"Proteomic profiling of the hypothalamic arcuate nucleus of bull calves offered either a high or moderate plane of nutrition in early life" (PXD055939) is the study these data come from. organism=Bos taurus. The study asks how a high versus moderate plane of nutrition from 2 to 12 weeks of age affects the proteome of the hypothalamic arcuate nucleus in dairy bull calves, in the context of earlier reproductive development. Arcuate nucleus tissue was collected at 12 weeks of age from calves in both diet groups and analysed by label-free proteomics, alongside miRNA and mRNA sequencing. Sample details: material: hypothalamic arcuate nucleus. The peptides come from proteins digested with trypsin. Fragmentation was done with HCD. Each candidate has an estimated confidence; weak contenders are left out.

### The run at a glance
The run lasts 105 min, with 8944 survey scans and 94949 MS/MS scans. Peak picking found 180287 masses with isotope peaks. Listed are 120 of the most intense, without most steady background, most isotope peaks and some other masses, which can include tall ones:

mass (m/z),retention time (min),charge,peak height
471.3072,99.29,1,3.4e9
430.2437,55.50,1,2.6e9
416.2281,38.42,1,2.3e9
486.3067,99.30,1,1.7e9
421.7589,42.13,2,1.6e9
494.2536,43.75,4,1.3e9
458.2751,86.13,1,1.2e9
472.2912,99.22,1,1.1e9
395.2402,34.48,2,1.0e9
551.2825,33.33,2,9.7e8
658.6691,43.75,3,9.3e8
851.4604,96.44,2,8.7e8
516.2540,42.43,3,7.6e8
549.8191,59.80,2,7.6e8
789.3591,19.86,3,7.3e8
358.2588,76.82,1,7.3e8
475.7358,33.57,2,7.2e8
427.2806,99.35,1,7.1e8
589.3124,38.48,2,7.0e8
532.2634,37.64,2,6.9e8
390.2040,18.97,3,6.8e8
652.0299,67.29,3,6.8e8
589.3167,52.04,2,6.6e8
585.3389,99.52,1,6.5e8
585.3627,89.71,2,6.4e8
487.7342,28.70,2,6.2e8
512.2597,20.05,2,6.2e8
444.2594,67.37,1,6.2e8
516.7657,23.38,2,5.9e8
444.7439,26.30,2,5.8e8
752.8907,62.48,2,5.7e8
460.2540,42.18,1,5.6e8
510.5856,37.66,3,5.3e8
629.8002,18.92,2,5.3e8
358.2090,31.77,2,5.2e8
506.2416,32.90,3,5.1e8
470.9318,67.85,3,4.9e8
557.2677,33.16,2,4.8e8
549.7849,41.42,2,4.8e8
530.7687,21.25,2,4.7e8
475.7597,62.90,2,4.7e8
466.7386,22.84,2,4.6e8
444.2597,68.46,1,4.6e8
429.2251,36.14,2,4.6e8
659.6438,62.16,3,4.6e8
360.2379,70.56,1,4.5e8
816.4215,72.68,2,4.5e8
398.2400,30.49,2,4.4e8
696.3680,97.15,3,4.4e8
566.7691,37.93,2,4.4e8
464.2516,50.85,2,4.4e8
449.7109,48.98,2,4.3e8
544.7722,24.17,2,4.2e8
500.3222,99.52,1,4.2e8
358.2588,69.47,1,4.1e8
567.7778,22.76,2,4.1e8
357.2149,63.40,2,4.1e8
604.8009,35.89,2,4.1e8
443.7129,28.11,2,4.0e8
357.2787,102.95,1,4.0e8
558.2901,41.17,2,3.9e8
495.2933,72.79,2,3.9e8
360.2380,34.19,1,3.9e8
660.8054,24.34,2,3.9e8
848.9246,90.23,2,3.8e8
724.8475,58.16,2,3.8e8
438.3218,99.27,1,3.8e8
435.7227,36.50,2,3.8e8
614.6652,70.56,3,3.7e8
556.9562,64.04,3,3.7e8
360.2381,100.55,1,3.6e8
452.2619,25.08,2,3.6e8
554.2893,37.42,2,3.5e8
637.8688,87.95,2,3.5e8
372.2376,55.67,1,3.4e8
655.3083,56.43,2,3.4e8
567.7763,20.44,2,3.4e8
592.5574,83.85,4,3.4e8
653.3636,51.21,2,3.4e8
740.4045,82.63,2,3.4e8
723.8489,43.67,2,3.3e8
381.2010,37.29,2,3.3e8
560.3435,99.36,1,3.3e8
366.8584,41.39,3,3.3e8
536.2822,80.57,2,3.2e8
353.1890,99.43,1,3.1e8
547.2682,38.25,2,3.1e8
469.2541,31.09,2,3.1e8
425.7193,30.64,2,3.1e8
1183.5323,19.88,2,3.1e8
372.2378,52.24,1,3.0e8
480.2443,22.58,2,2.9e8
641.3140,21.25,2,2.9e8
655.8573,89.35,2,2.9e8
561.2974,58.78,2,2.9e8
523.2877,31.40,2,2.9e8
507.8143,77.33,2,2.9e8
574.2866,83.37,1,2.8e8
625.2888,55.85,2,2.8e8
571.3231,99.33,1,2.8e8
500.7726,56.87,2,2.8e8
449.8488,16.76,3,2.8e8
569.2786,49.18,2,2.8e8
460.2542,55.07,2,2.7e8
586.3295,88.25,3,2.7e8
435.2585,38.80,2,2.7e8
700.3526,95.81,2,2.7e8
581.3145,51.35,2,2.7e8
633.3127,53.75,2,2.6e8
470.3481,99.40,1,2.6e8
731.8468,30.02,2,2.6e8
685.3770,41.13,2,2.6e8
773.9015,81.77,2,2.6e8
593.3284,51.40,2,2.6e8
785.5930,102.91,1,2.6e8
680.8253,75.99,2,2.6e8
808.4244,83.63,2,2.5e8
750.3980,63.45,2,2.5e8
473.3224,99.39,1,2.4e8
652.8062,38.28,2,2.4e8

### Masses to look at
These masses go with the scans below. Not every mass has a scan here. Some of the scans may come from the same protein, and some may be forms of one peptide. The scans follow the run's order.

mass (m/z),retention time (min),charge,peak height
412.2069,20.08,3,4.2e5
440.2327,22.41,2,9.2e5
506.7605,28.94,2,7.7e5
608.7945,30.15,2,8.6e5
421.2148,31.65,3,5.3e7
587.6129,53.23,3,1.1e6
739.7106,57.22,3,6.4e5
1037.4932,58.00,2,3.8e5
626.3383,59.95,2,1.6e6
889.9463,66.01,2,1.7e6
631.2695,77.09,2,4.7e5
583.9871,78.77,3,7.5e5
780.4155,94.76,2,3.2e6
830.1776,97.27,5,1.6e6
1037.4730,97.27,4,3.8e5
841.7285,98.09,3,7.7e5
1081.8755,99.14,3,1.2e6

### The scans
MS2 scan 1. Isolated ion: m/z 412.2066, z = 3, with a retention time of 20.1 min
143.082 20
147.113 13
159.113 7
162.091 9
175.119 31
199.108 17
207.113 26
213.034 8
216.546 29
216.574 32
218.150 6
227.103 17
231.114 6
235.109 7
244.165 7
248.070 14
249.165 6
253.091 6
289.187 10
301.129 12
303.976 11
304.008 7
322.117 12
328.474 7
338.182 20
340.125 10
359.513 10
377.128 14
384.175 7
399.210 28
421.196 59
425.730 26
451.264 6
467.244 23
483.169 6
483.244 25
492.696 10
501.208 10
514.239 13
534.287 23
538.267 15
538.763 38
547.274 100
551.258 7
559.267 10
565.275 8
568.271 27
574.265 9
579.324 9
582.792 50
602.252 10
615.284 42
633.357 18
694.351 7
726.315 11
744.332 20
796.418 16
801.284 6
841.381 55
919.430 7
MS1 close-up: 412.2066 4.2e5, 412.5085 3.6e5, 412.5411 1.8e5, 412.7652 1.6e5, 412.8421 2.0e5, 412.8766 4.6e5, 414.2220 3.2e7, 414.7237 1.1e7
Peptide call: VSDHYVSSAAAK (99%)
Source protein: Cordon-bleu WH2 repeat protein like 1 (COBLL1, A0A3Q1NNE9)
Marked peaks: 568.271 y11 2+, 467.244 y9 2+, 534.287 y6, 633.357 y7, 796.418 y8, 147.113 y1, 559.267 y11-H2O 2+, 289.187 y3, 602.252 b5, 574.265 a5, 159.113 a2, 218.150 y2
Probable co-eluting peptide: FSC[Carbamidomethyl]PETDSHR/3 at m/z 412.51, with 175.119 y1, 235.109 b2, 399.210 y3, 514.239 y4, 615.284 y5, 744.332 y6, 841.381 y7

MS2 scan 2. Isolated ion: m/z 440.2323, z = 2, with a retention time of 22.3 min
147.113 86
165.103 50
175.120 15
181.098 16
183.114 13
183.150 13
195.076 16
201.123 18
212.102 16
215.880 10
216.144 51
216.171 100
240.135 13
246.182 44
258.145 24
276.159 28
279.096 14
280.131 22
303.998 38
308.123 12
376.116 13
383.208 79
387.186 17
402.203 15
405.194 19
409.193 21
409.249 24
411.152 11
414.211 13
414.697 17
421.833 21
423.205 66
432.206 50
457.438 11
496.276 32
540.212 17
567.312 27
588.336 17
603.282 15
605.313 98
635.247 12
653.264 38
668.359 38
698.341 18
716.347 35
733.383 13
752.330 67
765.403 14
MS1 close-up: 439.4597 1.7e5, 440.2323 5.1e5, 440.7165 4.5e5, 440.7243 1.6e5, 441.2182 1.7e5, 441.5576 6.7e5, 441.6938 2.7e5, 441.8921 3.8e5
Peptide call: NPTASYVK (99%)
Source protein: Cordon-bleu WH2 repeat protein like 1 (COBLL1, A0A3Q1NNE9)
Marked peaks: 147.113 y1, 383.208 y7 2+, 246.182 y2, 668.359 y6, 496.276 y4, 567.312 y5, 409.249 y3, 195.076 b2-NH3, 212.102 b2, 765.403 y7

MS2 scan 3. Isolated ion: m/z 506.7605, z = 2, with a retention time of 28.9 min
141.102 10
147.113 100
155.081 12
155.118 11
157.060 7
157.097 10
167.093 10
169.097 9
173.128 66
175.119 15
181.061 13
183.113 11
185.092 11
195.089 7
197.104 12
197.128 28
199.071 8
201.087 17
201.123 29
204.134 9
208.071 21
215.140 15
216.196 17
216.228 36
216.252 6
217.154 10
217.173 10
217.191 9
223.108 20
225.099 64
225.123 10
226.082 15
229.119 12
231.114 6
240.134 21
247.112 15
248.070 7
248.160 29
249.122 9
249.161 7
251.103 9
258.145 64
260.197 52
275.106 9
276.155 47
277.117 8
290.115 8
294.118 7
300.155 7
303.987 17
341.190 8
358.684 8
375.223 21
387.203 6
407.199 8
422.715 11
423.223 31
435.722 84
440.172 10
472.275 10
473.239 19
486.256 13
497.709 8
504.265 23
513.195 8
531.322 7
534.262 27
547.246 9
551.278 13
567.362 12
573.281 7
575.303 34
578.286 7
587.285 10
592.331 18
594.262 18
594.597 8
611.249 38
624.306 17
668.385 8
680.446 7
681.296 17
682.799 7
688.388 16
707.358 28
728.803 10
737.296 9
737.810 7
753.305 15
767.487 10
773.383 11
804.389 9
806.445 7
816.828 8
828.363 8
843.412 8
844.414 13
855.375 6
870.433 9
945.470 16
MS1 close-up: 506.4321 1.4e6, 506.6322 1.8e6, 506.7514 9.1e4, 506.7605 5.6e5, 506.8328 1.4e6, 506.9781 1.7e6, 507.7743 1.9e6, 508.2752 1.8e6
Peptide call: AAPGPM[Oxidation]PDLK (85%); alternatively AAPGP[Oxidation]MPDLK (10%)
Source protein: Microtubule-associated protein tau (MAPT, P29172)
Marked peaks for the leading candidate: 147.113 y1, 435.722 y8 2+, 260.197 y2, 375.223 y3, 240.134 b3, 773.383 y7, 472.275 y4, 870.433 y8, 358.684 y6 2+, 806.445 y8-CH4SO

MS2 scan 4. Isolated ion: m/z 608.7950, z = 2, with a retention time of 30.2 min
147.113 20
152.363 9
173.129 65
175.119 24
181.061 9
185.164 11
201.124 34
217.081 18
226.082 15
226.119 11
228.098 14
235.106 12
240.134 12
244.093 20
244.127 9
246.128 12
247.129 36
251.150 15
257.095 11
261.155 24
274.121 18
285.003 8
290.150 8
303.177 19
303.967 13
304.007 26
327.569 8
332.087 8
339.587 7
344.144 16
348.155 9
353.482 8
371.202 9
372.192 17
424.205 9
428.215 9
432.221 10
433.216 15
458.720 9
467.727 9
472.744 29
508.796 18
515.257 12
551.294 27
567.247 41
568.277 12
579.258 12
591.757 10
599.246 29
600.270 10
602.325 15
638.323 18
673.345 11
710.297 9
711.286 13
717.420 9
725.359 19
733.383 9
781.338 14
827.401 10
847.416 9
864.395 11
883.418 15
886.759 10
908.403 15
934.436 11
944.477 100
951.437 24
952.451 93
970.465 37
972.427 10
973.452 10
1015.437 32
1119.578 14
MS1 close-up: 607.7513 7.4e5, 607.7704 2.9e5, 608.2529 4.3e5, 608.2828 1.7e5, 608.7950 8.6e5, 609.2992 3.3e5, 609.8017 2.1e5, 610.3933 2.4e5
Peptide call: HLSNVSSTGSID (99%)
Source protein: Microtubule-associated protein tau (MAPT, P29172)
Marked peaks: 952.451 b10-H2O, 970.465 b10, 247.129 y2, 551.294 b5, 725.359 b7, 638.323 b6, 433.216 b9-H2O 2+, 883.418 b9, 251.150 b2, 579.258 y6, 600.270 prec-NH3 2+

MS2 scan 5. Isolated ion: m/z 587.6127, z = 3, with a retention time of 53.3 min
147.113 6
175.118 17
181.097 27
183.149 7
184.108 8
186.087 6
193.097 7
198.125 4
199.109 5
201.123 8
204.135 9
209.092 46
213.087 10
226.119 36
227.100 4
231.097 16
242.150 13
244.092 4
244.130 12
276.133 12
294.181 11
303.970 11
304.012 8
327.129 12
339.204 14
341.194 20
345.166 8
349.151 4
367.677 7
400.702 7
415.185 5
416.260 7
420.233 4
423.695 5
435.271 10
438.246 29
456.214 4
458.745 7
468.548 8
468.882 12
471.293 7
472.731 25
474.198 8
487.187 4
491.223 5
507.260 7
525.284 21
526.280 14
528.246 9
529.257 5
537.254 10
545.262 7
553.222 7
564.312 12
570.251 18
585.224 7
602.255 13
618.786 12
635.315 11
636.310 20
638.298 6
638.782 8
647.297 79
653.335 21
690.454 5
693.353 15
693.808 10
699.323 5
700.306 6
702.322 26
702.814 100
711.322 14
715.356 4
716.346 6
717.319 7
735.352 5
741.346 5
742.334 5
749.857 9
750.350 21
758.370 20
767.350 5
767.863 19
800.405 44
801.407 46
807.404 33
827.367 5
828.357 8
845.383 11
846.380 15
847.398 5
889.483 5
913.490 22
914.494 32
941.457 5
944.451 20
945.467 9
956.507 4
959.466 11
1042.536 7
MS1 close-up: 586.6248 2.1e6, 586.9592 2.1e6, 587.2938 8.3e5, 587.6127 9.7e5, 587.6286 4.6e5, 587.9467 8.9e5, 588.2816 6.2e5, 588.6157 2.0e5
Peptide call: EPIQGYEHNEEFLR (99%)
Source protein: Multifunctional methyltransferase subunit TRM112-like protein (TRMT112, Q2KIA2)
Marked peaks: 702.814 y11-NH3 2+, 647.297 y10 2+, 209.092 b2-H2O, 807.404 y6, 702.322 y11-H2O 2+, 472.731 y7 2+, 944.451 y7, 767.863 y12 2+, 175.118 y1, 693.353 y5, 711.322 y11 2+, 339.204 int PIQ, 618.786 y9 2+, 564.312 y4, 435.271 y3, 537.254 y8 2+, 528.246 y8-H2O 2+, 638.782 y10-NH3 2+, 507.260 b5-H2O, 638.298 y10-H2O 2+, 199.109 a2, 227.100 b2, 349.151 int QGY
Probable co-eluting peptide: DKPDNFQLFQSPHGK/3 at m/z 586.62, with 147.113 y1, 204.135 y2, 244.130 b2, 341.194 y3, 438.246 y4, 570.251 b5, 653.335 y6, 717.319 b6, 800.405 y7, 913.490 y8

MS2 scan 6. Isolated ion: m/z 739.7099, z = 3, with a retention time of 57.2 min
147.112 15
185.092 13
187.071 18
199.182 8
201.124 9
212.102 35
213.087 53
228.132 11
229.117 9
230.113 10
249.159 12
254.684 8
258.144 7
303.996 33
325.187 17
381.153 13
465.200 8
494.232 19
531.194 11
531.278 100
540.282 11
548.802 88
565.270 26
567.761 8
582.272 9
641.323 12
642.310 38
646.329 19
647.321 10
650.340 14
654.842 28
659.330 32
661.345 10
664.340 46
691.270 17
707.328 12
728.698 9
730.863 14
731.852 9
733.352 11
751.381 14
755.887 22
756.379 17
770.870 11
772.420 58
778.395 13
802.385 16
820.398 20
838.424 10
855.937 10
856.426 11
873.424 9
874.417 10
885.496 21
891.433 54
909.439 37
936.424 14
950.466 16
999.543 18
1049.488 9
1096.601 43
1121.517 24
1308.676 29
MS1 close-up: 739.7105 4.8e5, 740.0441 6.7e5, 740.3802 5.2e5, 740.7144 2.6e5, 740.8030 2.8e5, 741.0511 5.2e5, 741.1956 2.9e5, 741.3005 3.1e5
Peptide call: ENHLAVSSAPDPNLIQPSAEK (99%)
Source protein: Cordon-bleu WH2 repeat protein like 1 (COBLL1, A0A3Q1NNE9)
Marked peaks: 531.278 y5, 548.802 y10 2+, 772.420 y7, 891.433 b9-H2O, 213.087 int PD, 664.340 b6, 1096.601 y10, 642.310 y6-NH3, 909.439 b9, 212.102 int PN, 659.330 y6, 1308.676 y12, 654.842 y12 2+, 565.270 b5, 1121.517 b11, 885.496 y8, 820.398 b8-H2O, 646.329 b6-H2O, 494.232 b4, 999.543 y9, 325.187 int PNL, 147.112 y1, 751.381 b7, 185.092 int PS, 381.153 b3, 641.323 y6-H2O, 228.132 int NL, 733.352 b7-H2O, 540.282 y10-NH3 2+, 647.321 b6-NH3, 258.144 y2-H2O

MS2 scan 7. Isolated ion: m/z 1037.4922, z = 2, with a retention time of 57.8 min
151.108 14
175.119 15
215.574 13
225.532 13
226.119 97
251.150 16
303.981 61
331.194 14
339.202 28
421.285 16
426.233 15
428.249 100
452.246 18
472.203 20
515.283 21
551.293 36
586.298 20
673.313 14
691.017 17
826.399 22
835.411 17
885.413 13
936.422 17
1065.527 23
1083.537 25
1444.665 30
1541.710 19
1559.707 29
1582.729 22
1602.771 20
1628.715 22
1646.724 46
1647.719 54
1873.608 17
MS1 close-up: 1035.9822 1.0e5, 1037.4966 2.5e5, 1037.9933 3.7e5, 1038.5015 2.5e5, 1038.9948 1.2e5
Peptide call: HLSNVSSTGSIDM[Oxidation]VDSPQLA (99%)
Source protein: Microtubule-associated protein tau (MAPT, P29172)
Marked peaks: 428.249 y4, 226.119 int PQ, 1647.719 b16 iso1, 1646.724 b16, 551.293 b5, 1444.665 b14, 1559.707 b15, 339.202 int PQL, 1083.537 b11, 1065.527 b11-H2O, 1582.729 b16-CH4SO, 826.399 b8, 1628.715 b16-H2O, 515.283 y5, 1541.710 b15-H2O, 936.422 b18 2+, 251.150 b2, 426.233 int SPQL, 331.194 y3, 673.313 b13 2+

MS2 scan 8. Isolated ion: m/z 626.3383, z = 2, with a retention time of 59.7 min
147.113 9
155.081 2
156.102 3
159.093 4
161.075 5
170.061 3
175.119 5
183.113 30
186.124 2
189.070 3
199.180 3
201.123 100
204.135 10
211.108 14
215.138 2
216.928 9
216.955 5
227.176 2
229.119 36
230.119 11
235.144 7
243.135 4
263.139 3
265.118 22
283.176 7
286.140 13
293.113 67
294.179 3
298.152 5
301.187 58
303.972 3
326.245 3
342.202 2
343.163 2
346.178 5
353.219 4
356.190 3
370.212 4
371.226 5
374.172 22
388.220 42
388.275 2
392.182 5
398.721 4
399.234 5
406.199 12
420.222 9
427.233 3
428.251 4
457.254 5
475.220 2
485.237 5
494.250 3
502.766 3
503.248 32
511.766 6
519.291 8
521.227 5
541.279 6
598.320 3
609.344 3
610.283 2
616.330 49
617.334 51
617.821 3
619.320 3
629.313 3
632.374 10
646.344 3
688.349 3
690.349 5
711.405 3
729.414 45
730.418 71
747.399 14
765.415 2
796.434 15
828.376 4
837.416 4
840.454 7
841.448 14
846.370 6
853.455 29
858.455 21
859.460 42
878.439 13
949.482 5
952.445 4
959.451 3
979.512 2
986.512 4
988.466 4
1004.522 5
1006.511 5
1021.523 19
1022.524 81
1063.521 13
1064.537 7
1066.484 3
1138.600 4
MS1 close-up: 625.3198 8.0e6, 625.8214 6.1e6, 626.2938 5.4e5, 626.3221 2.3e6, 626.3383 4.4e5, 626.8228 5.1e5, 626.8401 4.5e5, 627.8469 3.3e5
Peptide call: IDGLGPELGAGPR (99%)
Source protein: Transmembrane protein 221 (TMEM221, E1BBA7)
Marked peaks: 201.123 a2, 617.334 prec-H2O 2+, 229.119 b2, 853.455 y9, 796.434 y8, 211.108 b2-H2O, 286.140 b3, 175.119 y1, 457.254 y5, 398.721 y8 2+, 1138.600 y12, 427.233 y9 2+, 617.821 prec-NH3 2+, 343.163 int DGLG
Probable co-eluting peptide: EVYELLDSPGK/2 at m/z 625.32, with 147.113 y1, 204.135 y2, 301.187 y3, 388.220 y4, 392.182 b3, 503.248 y5, 521.227 b4, 616.330 y6, 729.414 y7, 747.399 b6, 858.455 y8, 1021.523 y9

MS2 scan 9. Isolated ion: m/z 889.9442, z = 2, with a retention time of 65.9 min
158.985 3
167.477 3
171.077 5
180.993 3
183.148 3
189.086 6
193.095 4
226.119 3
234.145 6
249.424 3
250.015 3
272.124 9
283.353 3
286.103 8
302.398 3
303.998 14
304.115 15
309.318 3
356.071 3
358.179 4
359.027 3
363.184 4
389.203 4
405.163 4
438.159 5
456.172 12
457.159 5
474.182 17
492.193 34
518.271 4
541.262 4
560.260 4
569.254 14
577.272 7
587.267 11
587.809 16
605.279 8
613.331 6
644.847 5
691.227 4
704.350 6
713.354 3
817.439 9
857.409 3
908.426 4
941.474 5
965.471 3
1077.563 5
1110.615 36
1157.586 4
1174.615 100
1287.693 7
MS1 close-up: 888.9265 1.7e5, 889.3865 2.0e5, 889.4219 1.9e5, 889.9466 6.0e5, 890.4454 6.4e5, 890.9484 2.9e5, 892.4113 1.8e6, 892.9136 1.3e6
Peptide call: STTSDIPLM[Oxidation]LNQVESK (99%)
Source protein: Family with sequence similarity 98 member B (FAM98B, A0AAA9T5P2)
Marked peaks: 1174.615 y10, 1110.615 y10-CH4SO, 492.193 b5, 474.182 b5-H2O, 587.809 y10 2+, 304.115 int TSD, 587.267 b6-H2O, 272.124 b3-H2O, 817.439 y7, 286.103 int TSD-H2O, 605.279 b6, 1287.693 y11, 234.145 y2, 704.350 y6, 189.086 b2, 1077.563 y9, 171.077 b2-H2O, 358.179 int PLM[Oxidation], 363.184 y3, 405.163 int TTSD, 1157.586 y10-NH3

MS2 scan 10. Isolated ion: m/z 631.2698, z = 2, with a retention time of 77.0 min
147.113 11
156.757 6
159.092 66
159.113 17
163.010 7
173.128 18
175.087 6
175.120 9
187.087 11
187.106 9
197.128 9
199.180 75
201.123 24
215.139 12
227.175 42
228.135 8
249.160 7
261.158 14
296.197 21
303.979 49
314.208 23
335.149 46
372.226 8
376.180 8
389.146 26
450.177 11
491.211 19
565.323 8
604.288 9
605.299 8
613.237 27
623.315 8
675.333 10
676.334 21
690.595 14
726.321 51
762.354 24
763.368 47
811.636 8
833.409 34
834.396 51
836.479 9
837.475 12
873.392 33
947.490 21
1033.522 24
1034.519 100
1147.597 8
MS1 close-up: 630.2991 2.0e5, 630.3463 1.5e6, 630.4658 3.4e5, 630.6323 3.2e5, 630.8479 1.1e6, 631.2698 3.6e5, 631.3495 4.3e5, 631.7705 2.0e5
Peptide call: SDWFLYDC[Carbamidomethyl]R (99%)
Source protein: Transmembrane protein 221 (TMEM221, E1BBA7)
Marked peaks: 159.092 imm W, 726.321 y5, 335.149 y2, 873.392 y6, 613.237 y4, 389.146 b3, 450.177 y3, 175.120 y1
Probable co-eluting peptide: LLSLASALDDNK/2 at m/z 630.35, with 147.113 y1, 227.175 b2, 261.158 y2, 314.208 b3, 376.180 y3, 491.211 y4, 675.333 y6, 1033.522 y10

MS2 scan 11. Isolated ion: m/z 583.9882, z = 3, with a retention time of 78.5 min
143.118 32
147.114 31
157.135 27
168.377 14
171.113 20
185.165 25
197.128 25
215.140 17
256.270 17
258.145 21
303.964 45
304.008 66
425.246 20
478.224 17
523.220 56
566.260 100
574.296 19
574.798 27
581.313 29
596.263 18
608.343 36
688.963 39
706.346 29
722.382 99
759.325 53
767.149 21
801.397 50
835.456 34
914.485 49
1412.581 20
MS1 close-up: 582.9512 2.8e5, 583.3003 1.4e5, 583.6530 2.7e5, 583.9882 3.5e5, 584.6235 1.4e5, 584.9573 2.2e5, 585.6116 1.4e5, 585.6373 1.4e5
Peptide call: not identified

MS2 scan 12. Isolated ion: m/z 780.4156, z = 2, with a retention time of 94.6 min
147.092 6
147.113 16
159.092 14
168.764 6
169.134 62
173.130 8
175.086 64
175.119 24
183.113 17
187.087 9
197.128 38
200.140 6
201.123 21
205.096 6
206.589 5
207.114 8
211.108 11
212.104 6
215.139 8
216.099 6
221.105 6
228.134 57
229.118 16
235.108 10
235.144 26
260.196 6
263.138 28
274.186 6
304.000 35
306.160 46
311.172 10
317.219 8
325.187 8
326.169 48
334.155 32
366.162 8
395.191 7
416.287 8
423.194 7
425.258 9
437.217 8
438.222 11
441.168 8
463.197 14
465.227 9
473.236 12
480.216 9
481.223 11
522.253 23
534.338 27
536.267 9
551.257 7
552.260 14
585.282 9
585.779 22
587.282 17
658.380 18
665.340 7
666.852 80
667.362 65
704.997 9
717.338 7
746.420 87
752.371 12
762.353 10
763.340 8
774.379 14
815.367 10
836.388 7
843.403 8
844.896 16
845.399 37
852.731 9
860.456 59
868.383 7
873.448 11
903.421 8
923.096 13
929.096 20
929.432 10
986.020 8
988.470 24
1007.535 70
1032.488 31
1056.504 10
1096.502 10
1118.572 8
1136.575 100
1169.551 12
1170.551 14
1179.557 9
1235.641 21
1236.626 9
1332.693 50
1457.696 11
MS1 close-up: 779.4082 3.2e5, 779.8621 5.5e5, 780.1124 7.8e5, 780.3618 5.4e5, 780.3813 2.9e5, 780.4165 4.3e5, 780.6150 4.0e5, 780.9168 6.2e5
Peptide call: INPVEFNPDFIVR (99%)
Source protein: Multifunctional methyltransferase subunit TRM112-like protein (TRMT112, Q2KIA2)
Marked peaks: 1136.575 y9, 746.420 y6, 666.852 y11 2+, 1007.535 y8, 860.456 y7, 228.134 b2, 1332.693 y11, 326.169 int PVE, 534.338 y4, 175.119 y1, 1235.641 y10, 587.282 int PVEFN, 473.236 int PVEF, 211.108 b2-NH3, 311.172 int NPV, 536.267 b5-NH3, 1118.572 y9-H2O, 325.187 b3, 200.140 a2, 274.186 y2

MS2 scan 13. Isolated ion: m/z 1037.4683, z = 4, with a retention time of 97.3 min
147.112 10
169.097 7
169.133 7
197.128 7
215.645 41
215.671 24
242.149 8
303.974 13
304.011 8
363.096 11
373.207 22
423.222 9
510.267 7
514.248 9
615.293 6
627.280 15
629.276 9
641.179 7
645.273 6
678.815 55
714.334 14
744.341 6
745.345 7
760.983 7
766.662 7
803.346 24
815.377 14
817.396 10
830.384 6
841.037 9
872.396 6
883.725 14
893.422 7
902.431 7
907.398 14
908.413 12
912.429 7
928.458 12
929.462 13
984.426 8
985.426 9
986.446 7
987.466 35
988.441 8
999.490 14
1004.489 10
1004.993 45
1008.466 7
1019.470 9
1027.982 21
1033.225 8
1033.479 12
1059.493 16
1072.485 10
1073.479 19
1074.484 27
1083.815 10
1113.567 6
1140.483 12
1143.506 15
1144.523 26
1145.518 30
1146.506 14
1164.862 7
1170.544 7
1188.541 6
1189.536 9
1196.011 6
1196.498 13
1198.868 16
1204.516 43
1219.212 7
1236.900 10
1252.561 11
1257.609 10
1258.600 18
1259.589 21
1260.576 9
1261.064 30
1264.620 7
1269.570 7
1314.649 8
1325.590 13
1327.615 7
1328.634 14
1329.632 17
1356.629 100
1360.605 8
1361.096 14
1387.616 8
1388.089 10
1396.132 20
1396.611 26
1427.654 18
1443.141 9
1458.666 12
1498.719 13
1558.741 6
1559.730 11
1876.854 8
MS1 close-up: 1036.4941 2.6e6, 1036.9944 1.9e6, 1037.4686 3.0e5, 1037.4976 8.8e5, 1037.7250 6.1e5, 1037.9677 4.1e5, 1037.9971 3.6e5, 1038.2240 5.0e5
Peptide call: C[Carbamidomethyl]SDYDSDGSHDLIGTFHTSLAQLQAAPAEFEC[Carbamidomethyl]IHPEK (90%)
Source protein: Copine-1 (CPNE1, Q08DB4)
Marked peaks: 1356.629 y11, 678.815 y11 2+, 1204.516 b22 2+, 1261.064 b23 2+, 803.346 b22 3+, 373.207 y3, 1259.589 y10, 1396.132 b26 2+, 1427.654 y12, 1329.632 y36 3+, 1059.493 y8, 1361.096 b25 2+ iso1, 714.334 y12 2+, 883.725 b24 3+, 907.398 b25 3+, 1498.719 y13, 1033.479 prec-NH3 4+ iso1, 1140.483 b21 2+, 363.096 b3, 1252.561 b23-NH3 2+, 147.112 y1, 841.037 b23 3+, 1387.616 b26-NH3 2+, 1033.225 prec-NH3 4+, 1360.605 b25 2+, 641.179 b5, 912.429 y7, 1170.544 y9-H2O, 510.267 y4, 1196.011 b22-NH3 2+, 1188.541 y9
Probable co-eluting peptide: VPSTETEALASNLMGM[Oxidation]FEK/2 at m/z 1035.99, with 197.128 b2, 423.222 y3, 514.248 b5, 627.280 y5, 744.341 b7, 815.377 b8, 1072.485 y9

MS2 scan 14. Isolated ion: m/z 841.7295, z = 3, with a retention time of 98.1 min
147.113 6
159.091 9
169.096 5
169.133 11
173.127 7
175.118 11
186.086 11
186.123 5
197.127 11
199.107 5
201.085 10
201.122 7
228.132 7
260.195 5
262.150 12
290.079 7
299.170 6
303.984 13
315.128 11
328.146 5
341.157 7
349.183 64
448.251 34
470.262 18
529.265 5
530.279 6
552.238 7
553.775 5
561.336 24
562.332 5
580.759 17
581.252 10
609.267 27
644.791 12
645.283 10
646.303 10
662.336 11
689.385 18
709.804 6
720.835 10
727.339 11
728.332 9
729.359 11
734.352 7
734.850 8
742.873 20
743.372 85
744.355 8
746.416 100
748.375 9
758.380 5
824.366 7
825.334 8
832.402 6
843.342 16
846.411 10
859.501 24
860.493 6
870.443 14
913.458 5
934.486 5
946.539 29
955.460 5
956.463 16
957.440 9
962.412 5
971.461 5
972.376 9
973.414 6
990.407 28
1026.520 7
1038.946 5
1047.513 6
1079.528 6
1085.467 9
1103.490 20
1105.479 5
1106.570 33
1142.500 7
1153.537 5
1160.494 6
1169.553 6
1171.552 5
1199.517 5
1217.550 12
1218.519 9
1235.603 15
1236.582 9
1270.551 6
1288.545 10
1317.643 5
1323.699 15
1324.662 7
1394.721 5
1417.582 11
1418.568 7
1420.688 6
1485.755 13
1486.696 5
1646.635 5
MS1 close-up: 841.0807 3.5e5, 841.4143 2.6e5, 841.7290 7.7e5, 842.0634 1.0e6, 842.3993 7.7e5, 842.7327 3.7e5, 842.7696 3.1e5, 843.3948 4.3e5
Peptide call: TPELGDDDFLGGAEC[Carbamidomethyl]SLGQIVSSR (99%)
Source protein: Copine-1 (CPNE1, Q08DB4)
Marked peaks: 746.416 y7, 349.183 y3, 448.251 y4, 1106.570 y10, 946.539 y9, 990.407 b9, 561.336 y5, 859.501 y8, 1103.490 b10, 689.385 y6, 843.342 b8, 1235.603 y11, 1217.550 b12, 262.150 y2, 175.118 y1, 186.086 int GQ, 315.128 int GGAE, 1288.545 b13, 201.085 int AE, 1085.467 b10-H2O, 972.376 b9-H2O, 825.334 b8-H2O, 1142.500 b11-H2O, 201.122 int SL, 228.132 int LGG, 173.127 int SL-CO, 290.079 int EC[Carbamidomethyl], 1420.688 y14, 832.402 y16-NH3 2+, 299.170 int LGQ, 1270.551 b13-H2O, 1160.494 b11, 962.412 a9, 553.775 y10 2+, 1199.517 b12-H2O, 1646.635 b16-H2O, 328.146 b3, 199.107 b2, 758.380 y15-H2O 2+

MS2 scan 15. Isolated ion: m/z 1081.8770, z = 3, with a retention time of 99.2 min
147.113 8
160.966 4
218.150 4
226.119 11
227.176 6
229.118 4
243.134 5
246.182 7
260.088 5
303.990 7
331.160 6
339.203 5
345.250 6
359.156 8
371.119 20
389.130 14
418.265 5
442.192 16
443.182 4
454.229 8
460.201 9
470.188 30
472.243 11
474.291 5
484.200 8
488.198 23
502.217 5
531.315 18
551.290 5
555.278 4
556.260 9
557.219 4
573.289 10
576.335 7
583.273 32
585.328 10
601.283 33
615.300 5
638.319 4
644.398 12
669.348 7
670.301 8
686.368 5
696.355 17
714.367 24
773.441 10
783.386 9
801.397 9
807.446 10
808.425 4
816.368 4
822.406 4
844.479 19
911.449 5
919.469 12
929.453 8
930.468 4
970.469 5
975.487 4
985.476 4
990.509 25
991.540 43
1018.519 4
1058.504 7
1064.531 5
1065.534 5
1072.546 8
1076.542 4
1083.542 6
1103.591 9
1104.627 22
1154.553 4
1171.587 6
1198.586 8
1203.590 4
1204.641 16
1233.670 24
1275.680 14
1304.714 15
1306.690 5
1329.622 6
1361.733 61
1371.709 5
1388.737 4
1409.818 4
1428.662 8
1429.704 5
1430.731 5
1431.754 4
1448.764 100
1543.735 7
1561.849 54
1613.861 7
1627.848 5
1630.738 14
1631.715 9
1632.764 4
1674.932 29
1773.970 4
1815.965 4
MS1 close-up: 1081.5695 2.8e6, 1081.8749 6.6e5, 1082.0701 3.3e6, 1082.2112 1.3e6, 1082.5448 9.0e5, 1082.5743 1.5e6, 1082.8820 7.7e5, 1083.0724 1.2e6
Relative to scan 4, the neutral mass is about 2027.03 Da heavier. The peaks in common include that scan's b5, b6 and b10.
Peptide call: HLSNVSSTGSIDMVDSPQLATLADEVSASLAK (99%)
Source protein: Microtubule-associated protein tau (MAPT, P29172)
Marked peaks: 990.509 y10, 1204.641 y12, 1630.738 b16, 1275.680 y13, 919.469 y9, 807.446 y16 2+, 1103.591 y11, 147.113 y1, 1072.546 y21-NH3 2+, 1428.662 b14, 1198.586 b12, 1613.861 y16, 1543.735 b15, 576.335 y6, 1083.542 b11, 1329.622 b13, 551.290 b5, 686.368 y14-NH3 2+, 1065.534 b11-H2O, 418.265 y4, 970.469 b10, 638.319 b6, 1388.737 y14, 1154.553 b23-NH3 2+, 218.150 y2, 1815.965 y18

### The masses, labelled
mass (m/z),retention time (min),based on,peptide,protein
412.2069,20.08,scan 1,VSDHYVSSAAAK,COBLL1
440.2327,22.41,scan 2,NPTASYVK,COBLL1
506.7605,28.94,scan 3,AAPGPM[Oxidation]PDLK (site uncertain),MAPT
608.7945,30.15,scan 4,HLSNVSSTGSID,MAPT
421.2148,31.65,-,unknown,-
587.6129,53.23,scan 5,EPIQGYEHNEEFLR,TRMT112
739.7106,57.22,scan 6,ENHLAVSSAPDPNLIQPSAEK,COBLL1
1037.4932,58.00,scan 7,HLSNVSSTGSIDM[Oxidation]VDSPQLA,MAPT
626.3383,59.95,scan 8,IDGLGPELGAGPR,TMEM221
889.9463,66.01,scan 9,STTSDIPLM[Oxidation]LNQVESK,FAM98B
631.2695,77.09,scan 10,SDWFLYDC[Carbamidomethyl]R,TMEM221
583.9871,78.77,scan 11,unknown,-
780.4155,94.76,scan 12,INPVEFNPDFIVR,TRMT112
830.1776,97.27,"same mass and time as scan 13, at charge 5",C[Carbamidomethyl]SDYDSDGSHDLIGTFHTSLAQLQAAPAEFEC[Carbamidomethyl]IHPEK,CPNE1
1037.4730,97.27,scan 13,C[Carbamidomethyl]SDYDSDGSHDLIGTFHTSLAQLQAAPAEFEC[Carbamidomethyl]IHPEK,CPNE1
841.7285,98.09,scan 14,TPELGDDDFLGGAEC[Carbamidomethyl]SLGQIVSSR,CPNE1
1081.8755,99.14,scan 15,HLSNVSSTGSIDMVDSPQLATLADEVSASLAK,MAPT

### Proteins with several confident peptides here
- Scans 1, 2 and 6: 3 peptides of Cordon-bleu WH2 repeat protein like 1 (COBLL1, A0A3Q1NNE9). These scans cover residues 655-675, 774-781 and 953-964 of its 1213 residues.
- Scans 3, 4, 7 and 15: 4 peptides of Microtubule-associated protein tau (MAPT, P29172). These scans cover residues 252-261 and 414-445 of its 448 residues.
- Scans 5 and 12: 2 peptides of Multifunctional methyltransferase subunit TRM112-like protein (TRMT112, Q2KIA2). These scans cover residues 32-44 and 69-82 of its 125 residues.
- Scans 8 and 10: 2 peptides of Transmembrane protein 221 (TMEM221, E1BBA7). These scans cover residues 46-58 and 108-116 of its 291 residues.
- Scans 13 and 14: 2 peptides of Copine-1 (CPNE1, Q08DB4). These scans cover residues 85-108 and 212-248 of its 537 residues.